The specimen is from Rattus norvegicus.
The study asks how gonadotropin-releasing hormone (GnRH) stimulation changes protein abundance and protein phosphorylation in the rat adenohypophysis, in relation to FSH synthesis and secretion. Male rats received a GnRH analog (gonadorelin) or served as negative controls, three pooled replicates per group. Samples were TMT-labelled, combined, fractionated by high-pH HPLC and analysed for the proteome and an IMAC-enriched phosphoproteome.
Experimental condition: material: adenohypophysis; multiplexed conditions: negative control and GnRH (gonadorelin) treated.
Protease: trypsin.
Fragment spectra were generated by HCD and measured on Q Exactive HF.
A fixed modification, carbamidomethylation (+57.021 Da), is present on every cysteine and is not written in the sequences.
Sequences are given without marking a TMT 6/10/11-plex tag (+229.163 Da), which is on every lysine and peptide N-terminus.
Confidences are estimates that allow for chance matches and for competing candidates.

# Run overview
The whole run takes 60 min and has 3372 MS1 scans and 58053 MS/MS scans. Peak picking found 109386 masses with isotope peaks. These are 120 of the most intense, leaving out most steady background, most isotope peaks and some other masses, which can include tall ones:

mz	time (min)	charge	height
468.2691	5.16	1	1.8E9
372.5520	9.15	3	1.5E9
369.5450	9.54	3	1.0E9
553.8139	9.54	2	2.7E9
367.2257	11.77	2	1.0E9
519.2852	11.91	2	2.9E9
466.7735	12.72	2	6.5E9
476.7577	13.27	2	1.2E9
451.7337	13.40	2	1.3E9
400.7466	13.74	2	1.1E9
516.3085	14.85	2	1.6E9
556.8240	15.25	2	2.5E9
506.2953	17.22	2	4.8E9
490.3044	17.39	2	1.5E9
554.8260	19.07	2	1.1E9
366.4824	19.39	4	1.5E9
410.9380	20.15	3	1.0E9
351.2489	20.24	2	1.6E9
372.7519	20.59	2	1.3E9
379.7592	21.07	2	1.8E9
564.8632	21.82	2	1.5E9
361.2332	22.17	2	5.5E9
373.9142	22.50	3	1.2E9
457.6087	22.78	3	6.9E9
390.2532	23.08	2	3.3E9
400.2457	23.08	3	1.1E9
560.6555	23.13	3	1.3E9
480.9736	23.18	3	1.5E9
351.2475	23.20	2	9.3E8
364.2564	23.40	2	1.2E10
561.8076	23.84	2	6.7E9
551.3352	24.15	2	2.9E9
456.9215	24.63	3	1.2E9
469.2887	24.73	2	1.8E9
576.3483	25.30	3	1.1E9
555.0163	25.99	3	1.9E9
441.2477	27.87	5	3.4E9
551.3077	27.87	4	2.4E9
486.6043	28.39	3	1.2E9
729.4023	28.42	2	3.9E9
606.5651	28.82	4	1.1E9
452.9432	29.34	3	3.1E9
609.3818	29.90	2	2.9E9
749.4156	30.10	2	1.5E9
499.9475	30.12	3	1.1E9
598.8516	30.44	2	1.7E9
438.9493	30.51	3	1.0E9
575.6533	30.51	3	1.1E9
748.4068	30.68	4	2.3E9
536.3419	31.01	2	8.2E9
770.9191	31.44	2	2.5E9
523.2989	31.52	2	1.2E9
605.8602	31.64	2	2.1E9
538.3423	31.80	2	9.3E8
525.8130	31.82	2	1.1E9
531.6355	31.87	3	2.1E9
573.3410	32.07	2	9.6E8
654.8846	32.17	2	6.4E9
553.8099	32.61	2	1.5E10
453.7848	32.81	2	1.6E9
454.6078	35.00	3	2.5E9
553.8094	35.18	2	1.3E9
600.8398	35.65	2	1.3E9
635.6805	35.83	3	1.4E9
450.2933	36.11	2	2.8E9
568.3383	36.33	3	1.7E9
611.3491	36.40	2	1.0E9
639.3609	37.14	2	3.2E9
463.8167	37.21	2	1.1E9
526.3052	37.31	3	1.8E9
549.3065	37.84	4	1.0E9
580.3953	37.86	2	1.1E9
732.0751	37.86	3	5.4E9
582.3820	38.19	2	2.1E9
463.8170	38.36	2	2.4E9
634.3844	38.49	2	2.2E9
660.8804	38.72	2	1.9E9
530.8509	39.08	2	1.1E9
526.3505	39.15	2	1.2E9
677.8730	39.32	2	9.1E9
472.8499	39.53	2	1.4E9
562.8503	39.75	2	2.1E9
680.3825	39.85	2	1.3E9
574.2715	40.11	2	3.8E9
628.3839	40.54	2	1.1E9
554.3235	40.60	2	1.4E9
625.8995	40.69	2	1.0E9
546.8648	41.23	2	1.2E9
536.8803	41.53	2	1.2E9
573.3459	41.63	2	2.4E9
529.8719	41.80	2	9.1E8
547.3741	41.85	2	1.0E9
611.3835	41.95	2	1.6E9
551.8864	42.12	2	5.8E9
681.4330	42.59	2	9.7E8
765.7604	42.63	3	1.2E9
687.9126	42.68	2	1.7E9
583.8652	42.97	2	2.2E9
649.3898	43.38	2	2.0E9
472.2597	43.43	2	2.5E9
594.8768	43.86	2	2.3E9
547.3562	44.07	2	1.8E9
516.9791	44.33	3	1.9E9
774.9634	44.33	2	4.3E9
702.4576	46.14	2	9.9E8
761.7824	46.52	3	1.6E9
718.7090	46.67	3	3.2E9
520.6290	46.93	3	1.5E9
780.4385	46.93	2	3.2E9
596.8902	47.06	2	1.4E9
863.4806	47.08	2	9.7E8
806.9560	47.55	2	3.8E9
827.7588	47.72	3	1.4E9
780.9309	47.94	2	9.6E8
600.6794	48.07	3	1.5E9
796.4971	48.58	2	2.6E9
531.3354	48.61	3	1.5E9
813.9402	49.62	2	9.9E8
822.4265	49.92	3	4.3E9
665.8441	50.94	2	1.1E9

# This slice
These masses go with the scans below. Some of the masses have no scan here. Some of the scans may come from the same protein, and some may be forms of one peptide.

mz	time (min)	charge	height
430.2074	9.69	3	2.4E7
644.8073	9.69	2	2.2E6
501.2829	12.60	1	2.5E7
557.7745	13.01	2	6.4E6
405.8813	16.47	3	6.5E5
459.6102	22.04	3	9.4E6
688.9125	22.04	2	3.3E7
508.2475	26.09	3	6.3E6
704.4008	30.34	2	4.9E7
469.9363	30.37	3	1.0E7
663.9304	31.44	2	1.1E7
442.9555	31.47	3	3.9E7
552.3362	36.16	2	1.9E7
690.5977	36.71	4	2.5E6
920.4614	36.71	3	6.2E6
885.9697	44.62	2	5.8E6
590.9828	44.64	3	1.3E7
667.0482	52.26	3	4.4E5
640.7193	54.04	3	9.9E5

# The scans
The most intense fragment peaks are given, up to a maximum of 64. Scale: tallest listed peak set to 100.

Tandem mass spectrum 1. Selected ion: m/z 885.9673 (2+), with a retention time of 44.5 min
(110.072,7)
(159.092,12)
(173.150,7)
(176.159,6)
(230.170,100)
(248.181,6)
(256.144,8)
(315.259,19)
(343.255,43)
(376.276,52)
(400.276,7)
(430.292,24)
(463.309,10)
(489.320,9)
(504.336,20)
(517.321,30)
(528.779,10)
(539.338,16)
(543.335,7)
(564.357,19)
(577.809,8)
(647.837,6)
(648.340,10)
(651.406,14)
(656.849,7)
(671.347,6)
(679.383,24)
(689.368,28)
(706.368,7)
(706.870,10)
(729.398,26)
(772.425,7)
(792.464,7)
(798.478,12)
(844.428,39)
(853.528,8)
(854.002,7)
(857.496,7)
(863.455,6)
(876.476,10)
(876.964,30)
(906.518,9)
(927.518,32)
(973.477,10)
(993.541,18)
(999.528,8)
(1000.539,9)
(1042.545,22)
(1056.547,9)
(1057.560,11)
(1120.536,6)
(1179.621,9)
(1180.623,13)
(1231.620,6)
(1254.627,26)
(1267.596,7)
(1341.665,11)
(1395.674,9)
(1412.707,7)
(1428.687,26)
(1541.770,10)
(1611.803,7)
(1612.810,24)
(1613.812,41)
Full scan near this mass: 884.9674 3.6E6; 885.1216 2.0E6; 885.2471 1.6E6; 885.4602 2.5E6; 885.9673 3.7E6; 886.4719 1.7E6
Candidate: LSSPDDEFFQK, 99%
Protein: Syntaxin-4 (Stx4, Q08850)
Fragment annotation: 230.170: whole tag, 315.259: a1, 343.255: b1, 376.276: y1, 430.292: b2, 489.320: a3, 504.336: y2, 517.321: b3, 651.406: y3, 729.398: b5, 798.478: y4, 844.428: b6, 876.964: parent-H2O^2+, 927.518: y5, 973.477: b7, 1042.545: y6, 1120.536: b8, 1254.627: y8, 1267.596: b9, 1341.665: y9, 1395.674: b10, 1428.687: y10

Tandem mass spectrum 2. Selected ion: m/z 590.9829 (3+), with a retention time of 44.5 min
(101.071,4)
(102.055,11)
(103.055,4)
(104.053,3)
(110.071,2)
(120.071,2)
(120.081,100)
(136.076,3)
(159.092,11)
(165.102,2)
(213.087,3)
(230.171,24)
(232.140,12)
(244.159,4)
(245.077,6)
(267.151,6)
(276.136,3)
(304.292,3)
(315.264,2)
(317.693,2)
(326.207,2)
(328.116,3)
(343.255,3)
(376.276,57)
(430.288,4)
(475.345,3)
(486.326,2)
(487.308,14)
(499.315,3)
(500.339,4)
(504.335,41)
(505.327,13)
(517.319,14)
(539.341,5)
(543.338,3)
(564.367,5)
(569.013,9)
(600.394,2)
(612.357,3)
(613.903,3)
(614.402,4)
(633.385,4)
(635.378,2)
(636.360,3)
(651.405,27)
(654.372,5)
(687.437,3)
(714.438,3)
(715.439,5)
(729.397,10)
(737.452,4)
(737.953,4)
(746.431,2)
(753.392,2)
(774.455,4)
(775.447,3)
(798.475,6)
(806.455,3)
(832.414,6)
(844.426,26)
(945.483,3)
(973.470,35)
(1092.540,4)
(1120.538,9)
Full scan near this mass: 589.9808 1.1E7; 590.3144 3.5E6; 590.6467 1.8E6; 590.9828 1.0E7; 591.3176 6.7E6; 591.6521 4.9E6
The same neutral mass as scan 1, in a different charge state and at about the same time. Recurring here: scan 1's b5, b6, b7, b8, y1, y2, y3 and y4.
Candidate: LSSPDDEFFQK, 99%
Protein: Syntaxin-4 (Stx4, Q08850)
Fragment annotation: 101.071: immonium Q, 102.055: immonium E, 120.081: immonium F, 213.087: int(PD), 230.171: whole tag, 244.159: y2-NH3^2+, 245.077: int(DE), 276.136: int(FQ), 315.264: a1, 317.693: y3-NH3^2+, 326.207: y3^2+, 328.116: int(PDD), 343.255: b1, 376.276: y1, 430.288: b2, 486.326: y2-H2O, 487.308: y2-NH3, 504.335: y2, 517.319: b3, 651.405: y3, 729.397: b5, 798.475: y4, 844.426: b6, 973.470: b7, 1092.540: a8, 1120.538: b8

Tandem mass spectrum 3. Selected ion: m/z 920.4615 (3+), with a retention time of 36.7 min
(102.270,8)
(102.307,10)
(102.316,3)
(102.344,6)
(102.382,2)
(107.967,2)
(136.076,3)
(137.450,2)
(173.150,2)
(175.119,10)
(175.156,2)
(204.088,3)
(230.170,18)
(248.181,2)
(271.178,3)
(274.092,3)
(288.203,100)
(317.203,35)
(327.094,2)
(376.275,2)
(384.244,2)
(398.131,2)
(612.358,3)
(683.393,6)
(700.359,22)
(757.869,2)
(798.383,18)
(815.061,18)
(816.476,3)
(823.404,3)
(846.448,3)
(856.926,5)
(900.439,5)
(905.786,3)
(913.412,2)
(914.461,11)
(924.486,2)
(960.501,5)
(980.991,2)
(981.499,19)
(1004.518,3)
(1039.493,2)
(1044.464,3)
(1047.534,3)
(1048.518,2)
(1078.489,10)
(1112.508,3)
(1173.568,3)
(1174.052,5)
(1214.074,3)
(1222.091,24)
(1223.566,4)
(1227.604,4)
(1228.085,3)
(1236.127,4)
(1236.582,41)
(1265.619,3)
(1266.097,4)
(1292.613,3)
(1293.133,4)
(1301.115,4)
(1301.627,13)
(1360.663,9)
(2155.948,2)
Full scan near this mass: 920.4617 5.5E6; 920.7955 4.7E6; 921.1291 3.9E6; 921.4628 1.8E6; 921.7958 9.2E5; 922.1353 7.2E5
Candidate: SPPTAYNSPTDKEDYMTDLR, 99%
Protein: Transmembrane protein 209 (Tmem209, Q68FR5)
Fragment annotation: 136.076: immonium Y, 175.119: y1, 230.170: whole tag, 271.178: y2-NH3, 288.203: y2, 317.203: b1, 612.358: b4, 683.393: b5, 700.359: y9^2+, 757.869: y10^2+, 798.383: y6, 815.061: y19^3+, 856.926: y12^2+, 900.439: y13^2+, 913.412: y7, 914.461: parent-H2O^3+, 960.501: b7, 981.499: b14^2+, 1047.534: b8, 1173.568: y18^2+, 1222.091: y19^2+, 1228.085: b18-NH3^2+, 1236.582: b18^2+, 1293.133: b19^2+, 1360.663: b11

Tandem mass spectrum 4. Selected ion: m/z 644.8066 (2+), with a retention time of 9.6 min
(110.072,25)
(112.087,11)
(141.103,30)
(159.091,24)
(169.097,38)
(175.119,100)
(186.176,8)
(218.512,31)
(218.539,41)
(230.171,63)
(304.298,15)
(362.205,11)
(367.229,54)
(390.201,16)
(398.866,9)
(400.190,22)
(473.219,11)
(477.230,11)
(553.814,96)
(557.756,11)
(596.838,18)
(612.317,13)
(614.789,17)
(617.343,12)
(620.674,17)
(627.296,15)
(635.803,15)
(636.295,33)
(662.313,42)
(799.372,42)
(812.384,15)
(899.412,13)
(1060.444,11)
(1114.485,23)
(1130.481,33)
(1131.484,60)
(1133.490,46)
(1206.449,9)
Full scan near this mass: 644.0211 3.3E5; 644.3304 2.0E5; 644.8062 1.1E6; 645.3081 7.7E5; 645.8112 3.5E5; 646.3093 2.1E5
Candidate: CSGQHWER, 95%
Protein: Stromal cell-derived factor 2-like 1 (Sdf2l1, D4A9Y0)
Fragment annotation: 110.072: immonium H, 112.087: immonium R-NH3, 159.091: immonium W, 175.119: y1, 230.171: whole tag, 362.205: a1, 390.201: b1, 400.190: b5^2+, 473.219: y3-NH3, 477.230: b2, 557.756: b7^2+, 627.296: y4, 635.803: parent-H2O^2+, 636.295: parent-NH3^2+, 662.313: b4, 799.372: b5, 812.384: y6, 899.412: y7, 1114.485: b7

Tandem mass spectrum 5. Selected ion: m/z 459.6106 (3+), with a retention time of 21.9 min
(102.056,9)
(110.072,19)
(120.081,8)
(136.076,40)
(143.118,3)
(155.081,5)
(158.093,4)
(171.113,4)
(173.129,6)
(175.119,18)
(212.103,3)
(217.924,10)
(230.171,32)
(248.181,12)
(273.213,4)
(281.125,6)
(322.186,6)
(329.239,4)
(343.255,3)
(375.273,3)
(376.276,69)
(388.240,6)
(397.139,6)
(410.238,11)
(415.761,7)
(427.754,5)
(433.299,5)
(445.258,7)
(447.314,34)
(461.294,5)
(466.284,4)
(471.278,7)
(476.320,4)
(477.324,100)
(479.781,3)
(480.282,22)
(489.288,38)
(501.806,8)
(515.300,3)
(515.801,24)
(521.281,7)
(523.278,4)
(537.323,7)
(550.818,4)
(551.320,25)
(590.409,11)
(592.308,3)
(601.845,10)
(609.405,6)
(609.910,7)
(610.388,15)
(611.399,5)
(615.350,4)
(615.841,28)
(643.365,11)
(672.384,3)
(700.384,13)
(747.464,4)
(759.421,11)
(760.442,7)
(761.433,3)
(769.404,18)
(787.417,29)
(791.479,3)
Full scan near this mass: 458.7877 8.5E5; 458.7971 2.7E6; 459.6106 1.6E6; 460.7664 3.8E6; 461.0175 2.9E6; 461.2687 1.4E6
Candidate: GTTPGGSITK, 99%
Protein: Methylcrotonoyl-CoA carboxylase subunit alpha, mitochondrial (Mccc1, Q5I0C3)
Fragment annotation: 212.103: int(PGG), 230.171: whole tag, 376.276: y1, 388.240: b2, 461.294: a3, 471.278: b3-H2O, 477.324: y2, 489.288: b3, 590.409: y3, 643.365: b5, 700.384: b6, 759.421: a7, 769.404: b7-H2O, 787.417: b7, 791.479: y6

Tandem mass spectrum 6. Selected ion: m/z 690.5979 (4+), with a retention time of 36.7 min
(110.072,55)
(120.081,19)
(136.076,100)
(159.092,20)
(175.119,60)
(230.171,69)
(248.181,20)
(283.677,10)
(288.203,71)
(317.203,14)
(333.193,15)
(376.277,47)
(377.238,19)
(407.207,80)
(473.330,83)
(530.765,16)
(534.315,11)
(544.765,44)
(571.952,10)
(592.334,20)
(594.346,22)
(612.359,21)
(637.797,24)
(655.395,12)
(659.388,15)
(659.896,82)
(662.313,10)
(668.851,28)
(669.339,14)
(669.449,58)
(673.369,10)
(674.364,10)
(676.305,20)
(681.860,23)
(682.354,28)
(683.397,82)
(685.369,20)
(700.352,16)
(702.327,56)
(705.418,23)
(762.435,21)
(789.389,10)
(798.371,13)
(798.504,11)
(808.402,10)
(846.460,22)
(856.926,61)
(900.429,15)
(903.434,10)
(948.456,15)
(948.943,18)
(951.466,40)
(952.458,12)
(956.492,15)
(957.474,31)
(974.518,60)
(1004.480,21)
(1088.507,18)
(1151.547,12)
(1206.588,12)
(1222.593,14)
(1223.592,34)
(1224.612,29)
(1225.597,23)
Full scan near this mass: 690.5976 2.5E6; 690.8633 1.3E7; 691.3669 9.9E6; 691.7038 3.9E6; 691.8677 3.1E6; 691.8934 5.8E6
Same neutral mass as scan 3, at another charge and at about the same time. The peaks in common include scan 3's b4, b5, y1, y2, y6, y9^2+, y12^2+ and y13^2+.
Candidate: SPPTAYNSPTDKEDYMTDLR, 99%
Protein: Transmembrane protein 209 (Tmem209, Q68FR5)
Fragment annotation: 136.076: immonium Y, 175.119: y1, 230.171: whole tag, 288.203: y2, 317.203: b1, 594.346: b4-H2O, 612.359: b4, 683.397: b5, 700.352: y9^2+, 798.371: y6, 808.402: y11^2+, 846.460: b6, 856.926: y12^2+, 900.429: y13^2+, 948.456: y14-H2O^2+, 948.943: y14-NH3^2+, 957.474: y14^2+
Further peaks fit a co-eluting peptide: FTNIGPDTMR/2 at m/z 690.86, with 407.207: y3, 592.334: b3, 705.418: b4, 762.435: b5, 903.434: y8, 974.518: b7, 1004.480: y9

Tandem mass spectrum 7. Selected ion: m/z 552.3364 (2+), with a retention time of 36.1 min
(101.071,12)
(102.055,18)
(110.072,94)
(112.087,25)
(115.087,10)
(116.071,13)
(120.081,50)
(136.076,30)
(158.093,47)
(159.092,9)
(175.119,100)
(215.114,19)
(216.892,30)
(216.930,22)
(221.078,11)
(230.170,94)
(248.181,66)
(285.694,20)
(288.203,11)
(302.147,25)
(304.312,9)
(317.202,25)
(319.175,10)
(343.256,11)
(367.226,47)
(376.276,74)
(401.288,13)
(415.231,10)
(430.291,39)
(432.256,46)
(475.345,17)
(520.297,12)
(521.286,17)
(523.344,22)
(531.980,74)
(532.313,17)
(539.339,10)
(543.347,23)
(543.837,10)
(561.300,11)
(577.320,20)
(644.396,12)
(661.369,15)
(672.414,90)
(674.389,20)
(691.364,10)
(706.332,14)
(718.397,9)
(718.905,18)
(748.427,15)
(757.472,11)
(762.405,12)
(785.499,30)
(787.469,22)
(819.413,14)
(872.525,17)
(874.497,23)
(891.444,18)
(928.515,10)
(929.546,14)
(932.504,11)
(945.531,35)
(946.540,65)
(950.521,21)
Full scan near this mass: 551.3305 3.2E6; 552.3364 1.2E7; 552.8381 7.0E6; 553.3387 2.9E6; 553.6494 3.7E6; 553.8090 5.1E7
Candidate: SLLEISGR, 99%
Protein: MTOR-associated protein MEAK7 (Meak7, A0ABK0LQB5)
Fragment annotation: 102.055: immonium E, 112.087: immonium R-NH3, 158.093: y1-NH3, 175.119: y1, 215.114: y2-NH3, 230.170: whole tag, 302.147: y3-NH3, 317.202: b1, 319.175: y3, 415.231: y4-NH3, 430.291: b2, 432.256: y4, 561.300: y5, 672.414: b4, 674.389: y6, 785.499: b5, 787.469: y7, 872.525: b6, 929.546: b7

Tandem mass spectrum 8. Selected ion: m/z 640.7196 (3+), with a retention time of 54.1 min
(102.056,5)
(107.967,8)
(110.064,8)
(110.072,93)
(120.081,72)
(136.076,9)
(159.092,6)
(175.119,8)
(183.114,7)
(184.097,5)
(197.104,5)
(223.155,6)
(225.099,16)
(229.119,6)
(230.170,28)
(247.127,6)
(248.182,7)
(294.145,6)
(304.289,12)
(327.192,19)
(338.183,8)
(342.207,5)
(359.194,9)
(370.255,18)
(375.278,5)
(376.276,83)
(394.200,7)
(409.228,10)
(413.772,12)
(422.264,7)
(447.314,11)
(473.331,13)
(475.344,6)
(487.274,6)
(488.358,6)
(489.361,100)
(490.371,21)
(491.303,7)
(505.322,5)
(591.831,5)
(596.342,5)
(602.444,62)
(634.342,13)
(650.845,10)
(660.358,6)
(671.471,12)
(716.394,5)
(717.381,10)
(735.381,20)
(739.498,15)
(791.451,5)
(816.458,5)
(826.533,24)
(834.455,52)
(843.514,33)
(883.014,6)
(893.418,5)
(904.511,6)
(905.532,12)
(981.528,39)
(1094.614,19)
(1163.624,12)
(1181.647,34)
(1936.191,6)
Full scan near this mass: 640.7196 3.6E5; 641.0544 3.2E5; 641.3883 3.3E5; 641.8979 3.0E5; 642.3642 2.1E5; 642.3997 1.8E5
Candidate: EQFTVFLSHLLK, 99%
Protein: MTOR-associated protein MEAK7 (Meak7, A0ABK0LQB5)
Fragment annotation: 102.056: immonium E, 110.072: immonium H, 120.081: immonium F, 197.104: int(SH-CO), 225.099: int(SH), 230.170: whole tag, 338.183: int(LSH), 370.255: y4^2+, 376.276: y1, 413.772: y5^2+, 487.274: b2, 489.361: y2, 602.444: y3, 634.342: b3, 650.845: b9-H2O^2+, 716.394: b10^2+, 717.381: b4-H2O, 735.381: b4, 739.498: y4, 816.458: b5-H2O, 826.533: y5, 834.455: b5, 981.528: b6, 1094.614: b7, 1163.624: b8-H2O, 1181.647: b8

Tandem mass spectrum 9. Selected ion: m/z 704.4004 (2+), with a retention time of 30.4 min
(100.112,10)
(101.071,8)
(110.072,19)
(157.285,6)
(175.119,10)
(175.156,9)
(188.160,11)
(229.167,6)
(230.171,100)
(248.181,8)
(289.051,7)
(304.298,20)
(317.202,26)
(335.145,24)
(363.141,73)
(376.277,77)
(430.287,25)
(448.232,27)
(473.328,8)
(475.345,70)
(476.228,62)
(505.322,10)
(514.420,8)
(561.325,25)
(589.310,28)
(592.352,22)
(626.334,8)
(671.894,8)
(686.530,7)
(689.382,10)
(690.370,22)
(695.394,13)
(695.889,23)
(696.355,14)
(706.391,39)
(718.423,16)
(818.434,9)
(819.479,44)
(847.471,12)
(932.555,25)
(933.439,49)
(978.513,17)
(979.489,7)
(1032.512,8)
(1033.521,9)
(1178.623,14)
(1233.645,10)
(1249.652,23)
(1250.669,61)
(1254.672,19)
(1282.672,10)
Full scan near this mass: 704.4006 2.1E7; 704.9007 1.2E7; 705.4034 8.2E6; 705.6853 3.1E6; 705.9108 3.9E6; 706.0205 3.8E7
Candidate: SLMEQDVK, 99%
Protein: FERM domain containing kindlin 2 (Fermt2, A0A8I6G699)
Fragment annotation: 101.071: immonium Q, 230.171: whole tag, 317.202: b1, 376.277: y1, 430.287: b2, 475.345: y2, 561.325: b3, 690.370: b4, 695.394: parent-H2O^2+, 695.889: parent-NH3^2+, 718.423: y4, 818.434: b5, 847.471: y5, 978.513: y6, 1032.512: b7, 1033.521: b7 M+1

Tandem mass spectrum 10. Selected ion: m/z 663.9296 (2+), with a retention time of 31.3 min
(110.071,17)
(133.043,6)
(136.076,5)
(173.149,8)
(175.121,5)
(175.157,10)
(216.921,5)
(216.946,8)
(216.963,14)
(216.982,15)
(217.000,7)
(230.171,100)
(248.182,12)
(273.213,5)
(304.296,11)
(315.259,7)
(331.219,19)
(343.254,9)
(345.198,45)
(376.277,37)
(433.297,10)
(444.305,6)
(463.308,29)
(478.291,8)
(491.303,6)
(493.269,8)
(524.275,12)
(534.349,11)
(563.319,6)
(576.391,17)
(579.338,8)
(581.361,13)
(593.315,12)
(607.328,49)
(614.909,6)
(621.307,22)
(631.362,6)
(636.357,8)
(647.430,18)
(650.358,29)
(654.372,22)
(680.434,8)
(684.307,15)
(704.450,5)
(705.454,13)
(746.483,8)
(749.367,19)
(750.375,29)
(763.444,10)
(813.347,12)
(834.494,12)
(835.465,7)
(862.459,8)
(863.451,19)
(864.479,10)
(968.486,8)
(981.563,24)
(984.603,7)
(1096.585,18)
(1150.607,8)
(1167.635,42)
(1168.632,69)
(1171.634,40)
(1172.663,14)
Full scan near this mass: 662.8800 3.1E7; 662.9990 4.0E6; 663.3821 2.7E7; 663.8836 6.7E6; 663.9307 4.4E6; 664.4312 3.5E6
Candidate: LTHVLTGK, 90%
Protein: Stromal cell-derived factor 2-like 1 (Sdf2l1, D4A9Y0)
Fragment annotation: 110.071: immonium H, 230.171: whole tag, 315.259: a1, 343.254: b1, 376.277: y1, 433.297: y2, 444.305: b2, 534.349: y3, 581.361: b3, 647.430: y4, 680.434: b4, 984.603: y7

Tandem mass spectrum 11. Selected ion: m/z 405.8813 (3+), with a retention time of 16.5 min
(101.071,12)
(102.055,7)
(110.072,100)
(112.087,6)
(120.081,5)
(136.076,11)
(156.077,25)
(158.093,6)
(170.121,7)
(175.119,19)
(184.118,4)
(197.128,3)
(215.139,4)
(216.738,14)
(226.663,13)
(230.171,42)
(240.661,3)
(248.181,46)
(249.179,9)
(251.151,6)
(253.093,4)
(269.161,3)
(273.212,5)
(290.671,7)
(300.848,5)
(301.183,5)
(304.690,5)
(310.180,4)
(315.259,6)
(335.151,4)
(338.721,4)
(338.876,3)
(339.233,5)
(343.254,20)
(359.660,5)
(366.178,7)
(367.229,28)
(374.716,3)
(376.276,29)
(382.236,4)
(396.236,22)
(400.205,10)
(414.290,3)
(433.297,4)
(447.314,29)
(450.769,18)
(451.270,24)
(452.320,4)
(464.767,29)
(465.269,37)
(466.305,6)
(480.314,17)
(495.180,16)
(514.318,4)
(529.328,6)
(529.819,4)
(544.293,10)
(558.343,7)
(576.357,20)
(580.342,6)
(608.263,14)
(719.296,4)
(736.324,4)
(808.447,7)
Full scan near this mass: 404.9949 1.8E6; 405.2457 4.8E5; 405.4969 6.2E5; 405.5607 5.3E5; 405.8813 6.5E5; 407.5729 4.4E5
Candidate: LHQLCCR, 99%
Protein: Solute carrier family 45, member 3 (Slc45a3, D3ZPP5)
Fragment annotation: 101.071: immonium Q, 110.072: immonium H, 112.087: immonium R-NH3, 158.093: y1-NH3, 175.119: y1, 230.171: whole tag, 240.661: b2^2+, 304.690: b3^2+, 315.259: a1, 335.151: y2, 343.254: b1, 400.205: parent-NH3^3+, 452.320: a2, 480.314: b2, 495.180: y3, 608.263: y4, 719.296: y5-NH3, 736.324: y5

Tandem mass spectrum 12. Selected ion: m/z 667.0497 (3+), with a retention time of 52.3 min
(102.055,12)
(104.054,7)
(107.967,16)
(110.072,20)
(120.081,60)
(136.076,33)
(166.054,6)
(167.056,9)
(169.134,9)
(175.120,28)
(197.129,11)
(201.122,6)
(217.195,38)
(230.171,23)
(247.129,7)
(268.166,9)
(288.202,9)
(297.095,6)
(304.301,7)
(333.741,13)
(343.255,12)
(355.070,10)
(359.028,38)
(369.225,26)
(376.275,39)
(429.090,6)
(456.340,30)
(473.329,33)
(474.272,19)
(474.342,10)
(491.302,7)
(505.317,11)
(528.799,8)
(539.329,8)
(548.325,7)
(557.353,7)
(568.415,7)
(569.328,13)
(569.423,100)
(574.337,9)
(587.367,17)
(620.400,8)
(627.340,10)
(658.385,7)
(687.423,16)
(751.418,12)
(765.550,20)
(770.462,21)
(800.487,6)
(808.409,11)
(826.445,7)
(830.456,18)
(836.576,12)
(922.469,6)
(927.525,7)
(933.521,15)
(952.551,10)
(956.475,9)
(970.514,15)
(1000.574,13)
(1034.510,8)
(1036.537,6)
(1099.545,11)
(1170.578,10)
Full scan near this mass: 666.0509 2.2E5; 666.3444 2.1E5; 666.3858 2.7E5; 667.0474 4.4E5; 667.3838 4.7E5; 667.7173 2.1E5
Candidate: LLIPVAEGM(ox)NEIWLR, 99%
Protein: FERM domain containing kindlin 2 (Fermt2, A0A8I6G699)
Fragment annotation: 102.055: immonium E, 104.054: immonium M, 175.120: y1, 230.171: whole tag, 268.166: int(PVA), 288.202: y2, 343.255: b1, 456.340: b2, 569.423: b3, 587.367: y4, 765.550: b5, 830.456: y6, 836.576: b6, 970.514: y8-CH4SO, 1034.510: y8

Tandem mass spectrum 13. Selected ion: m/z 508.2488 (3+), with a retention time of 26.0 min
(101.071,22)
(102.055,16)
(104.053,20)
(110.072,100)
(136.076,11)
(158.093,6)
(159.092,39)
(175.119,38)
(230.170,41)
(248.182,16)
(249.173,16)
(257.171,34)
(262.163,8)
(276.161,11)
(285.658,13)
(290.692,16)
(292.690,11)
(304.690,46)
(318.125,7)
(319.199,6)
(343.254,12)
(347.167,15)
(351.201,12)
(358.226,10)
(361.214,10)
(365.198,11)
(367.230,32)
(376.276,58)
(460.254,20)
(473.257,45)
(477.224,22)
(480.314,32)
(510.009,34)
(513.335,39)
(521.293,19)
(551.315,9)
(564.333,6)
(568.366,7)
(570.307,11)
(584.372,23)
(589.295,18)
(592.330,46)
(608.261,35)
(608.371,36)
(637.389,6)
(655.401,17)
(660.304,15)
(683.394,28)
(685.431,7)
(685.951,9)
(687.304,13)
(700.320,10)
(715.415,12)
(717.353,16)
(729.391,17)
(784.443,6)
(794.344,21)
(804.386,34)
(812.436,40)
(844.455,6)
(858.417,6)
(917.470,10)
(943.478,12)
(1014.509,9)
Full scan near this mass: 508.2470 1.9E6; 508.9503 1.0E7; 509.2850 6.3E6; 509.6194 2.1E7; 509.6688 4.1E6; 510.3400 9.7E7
Candidate: QYAHWMAACR, 99%
Protein: FERM domain containing kindlin 2 (Fermt2, A0A8I6G699)
Fragment annotation: 101.071: immonium Q, 104.053: immonium M, 110.072: immonium H, 136.076: immonium Y, 158.093: y1-NH3, 159.092: immonium W, 175.119: y1, 230.170: whole tag, 318.125: y2-NH3, 358.226: b1, 365.198: b4^2+, 477.224: y4, 521.293: b2, 564.333: a3, 592.330: b3, 608.261: y5, 729.391: b4, 794.344: y6

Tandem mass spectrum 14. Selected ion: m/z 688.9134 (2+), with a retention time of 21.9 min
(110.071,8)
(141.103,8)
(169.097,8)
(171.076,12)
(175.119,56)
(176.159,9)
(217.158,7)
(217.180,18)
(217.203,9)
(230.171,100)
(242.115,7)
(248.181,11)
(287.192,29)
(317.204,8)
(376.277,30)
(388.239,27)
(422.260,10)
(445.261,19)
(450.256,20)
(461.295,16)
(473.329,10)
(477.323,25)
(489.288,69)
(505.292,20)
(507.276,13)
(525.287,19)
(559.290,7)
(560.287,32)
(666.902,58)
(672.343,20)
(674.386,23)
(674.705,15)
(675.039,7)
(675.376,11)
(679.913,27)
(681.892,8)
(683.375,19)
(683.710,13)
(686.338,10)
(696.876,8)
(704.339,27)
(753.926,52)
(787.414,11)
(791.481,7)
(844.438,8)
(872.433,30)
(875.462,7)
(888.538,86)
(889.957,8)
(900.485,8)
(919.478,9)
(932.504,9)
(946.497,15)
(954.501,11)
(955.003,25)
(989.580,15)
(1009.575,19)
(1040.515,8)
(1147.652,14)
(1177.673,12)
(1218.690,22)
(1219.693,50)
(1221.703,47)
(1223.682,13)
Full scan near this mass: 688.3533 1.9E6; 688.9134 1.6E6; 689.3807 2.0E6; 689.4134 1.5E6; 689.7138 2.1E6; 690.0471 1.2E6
The same neutral mass as scan 5, at another charge and at about the same time. The peaks in common include that scan's b2, b3, b7, y1, y2 and y6.
Candidate: GTTPGGSITK, 99%
Protein: Methylcrotonoyl-CoA carboxylase subunit alpha, mitochondrial (Mccc1, Q5I0C3)
Fragment annotation: 230.171: whole tag, 287.192: b1, 376.277: y1, 388.239: b2, 461.295: a3, 477.323: y2, 489.288: b3, 679.913: parent-H2O^2+, 787.414: b7, 791.481: y6, 888.538: y7, 989.580: y8

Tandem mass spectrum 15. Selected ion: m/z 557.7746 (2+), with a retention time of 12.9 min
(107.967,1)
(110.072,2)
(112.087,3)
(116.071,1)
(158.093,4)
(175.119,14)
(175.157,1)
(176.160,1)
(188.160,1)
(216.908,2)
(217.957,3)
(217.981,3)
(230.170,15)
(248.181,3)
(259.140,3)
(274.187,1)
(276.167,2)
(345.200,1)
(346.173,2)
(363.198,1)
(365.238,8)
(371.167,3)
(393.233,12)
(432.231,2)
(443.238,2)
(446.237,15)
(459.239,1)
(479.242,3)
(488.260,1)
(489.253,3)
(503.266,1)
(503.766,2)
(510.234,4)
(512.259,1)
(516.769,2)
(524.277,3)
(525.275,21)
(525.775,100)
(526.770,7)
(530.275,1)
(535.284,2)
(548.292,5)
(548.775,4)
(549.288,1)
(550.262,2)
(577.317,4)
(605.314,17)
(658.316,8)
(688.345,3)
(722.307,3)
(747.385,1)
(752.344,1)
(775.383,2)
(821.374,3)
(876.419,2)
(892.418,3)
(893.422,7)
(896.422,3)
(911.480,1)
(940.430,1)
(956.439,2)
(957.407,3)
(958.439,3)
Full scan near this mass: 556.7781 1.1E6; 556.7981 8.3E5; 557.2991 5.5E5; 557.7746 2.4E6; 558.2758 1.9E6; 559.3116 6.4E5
Candidate: YPDM(ox)STR, 99%
Protein: Pituitary homeobox 2 (Pitx2, Q9R0W1) (or a close relative)
Fragment annotation: 112.087: immonium R-NH3, 158.093: y1-NH3, 175.119: y1, 230.170: whole tag, 259.140: y2-NH3, 276.167: y2, 346.173: y3-NH3, 363.198: y3, 365.238: a1, 393.233: b1, 446.237: y4-CH4SO, 510.234: y4, 525.775: parent-CH4SO^2+, 548.775: parent-H2O^2+, 577.317: a3, 605.314: b3, 658.316: y6-CH4SO, 722.307: y6, 752.344: b4, 775.383: b5-CH4SO, 821.374: b5-H2O, 940.430: b6

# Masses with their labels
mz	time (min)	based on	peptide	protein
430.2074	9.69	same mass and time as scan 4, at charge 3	CSGQHWER	Sdf2l1
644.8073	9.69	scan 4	CSGQHWER	Sdf2l1
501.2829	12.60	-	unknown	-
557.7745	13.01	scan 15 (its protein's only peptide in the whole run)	YPDM(ox)STR	Pitx2 (or a close relative) (rests on one peptide)
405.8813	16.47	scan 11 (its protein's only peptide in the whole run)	LHQLCCR	Slc45a3 (rests on one peptide)
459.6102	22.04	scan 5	GTTPGGSITK	Mccc1
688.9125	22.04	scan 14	GTTPGGSITK	Mccc1
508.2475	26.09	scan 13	QYAHWMAACR	Fermt2
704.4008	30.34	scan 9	SLMEQDVK	Fermt2
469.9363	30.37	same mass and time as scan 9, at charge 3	SLMEQDVK	Fermt2
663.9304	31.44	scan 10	LTHVLTGK	Sdf2l1
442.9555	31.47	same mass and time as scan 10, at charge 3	LTHVLTGK	Sdf2l1
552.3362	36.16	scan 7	SLLEISGR	Meak7
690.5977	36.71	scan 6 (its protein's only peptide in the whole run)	SPPTAYNSPTDKEDYMTDLR	Tmem209 (rests on one peptide)
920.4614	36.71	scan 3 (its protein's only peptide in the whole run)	SPPTAYNSPTDKEDYMTDLR	Tmem209 (rests on one peptide)
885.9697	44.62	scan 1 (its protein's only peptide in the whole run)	LSSPDDEFFQK	Stx4 (rests on one peptide)
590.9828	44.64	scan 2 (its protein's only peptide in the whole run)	LSSPDDEFFQK	Stx4 (rests on one peptide)
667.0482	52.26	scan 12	LLIPVAEGM(ox)NEIWLR	Fermt2
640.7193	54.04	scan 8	EQFTVFLSHLLK	Meak7

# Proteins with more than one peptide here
- Scans 4 and 10: 2 peptides of Stromal cell-derived factor 2-like 1 (Sdf2l1, D4A9Y0). These scans cover residues 105-112 and 148-155 of its 220 residues.
- Scans 7 and 8: 2 peptides of MTOR-associated protein MEAK7 (Meak7, A0ABK0LQB5). These scans cover residues 87-98 and 506-513 of its 528 residues.
- Scans 9, 12 and 13: 3 peptides of FERM domain containing kindlin 2 (Fermt2, A0A8I6G699). These scans cover residues 505-512, 690-704 and 710-719 of its 927 residues.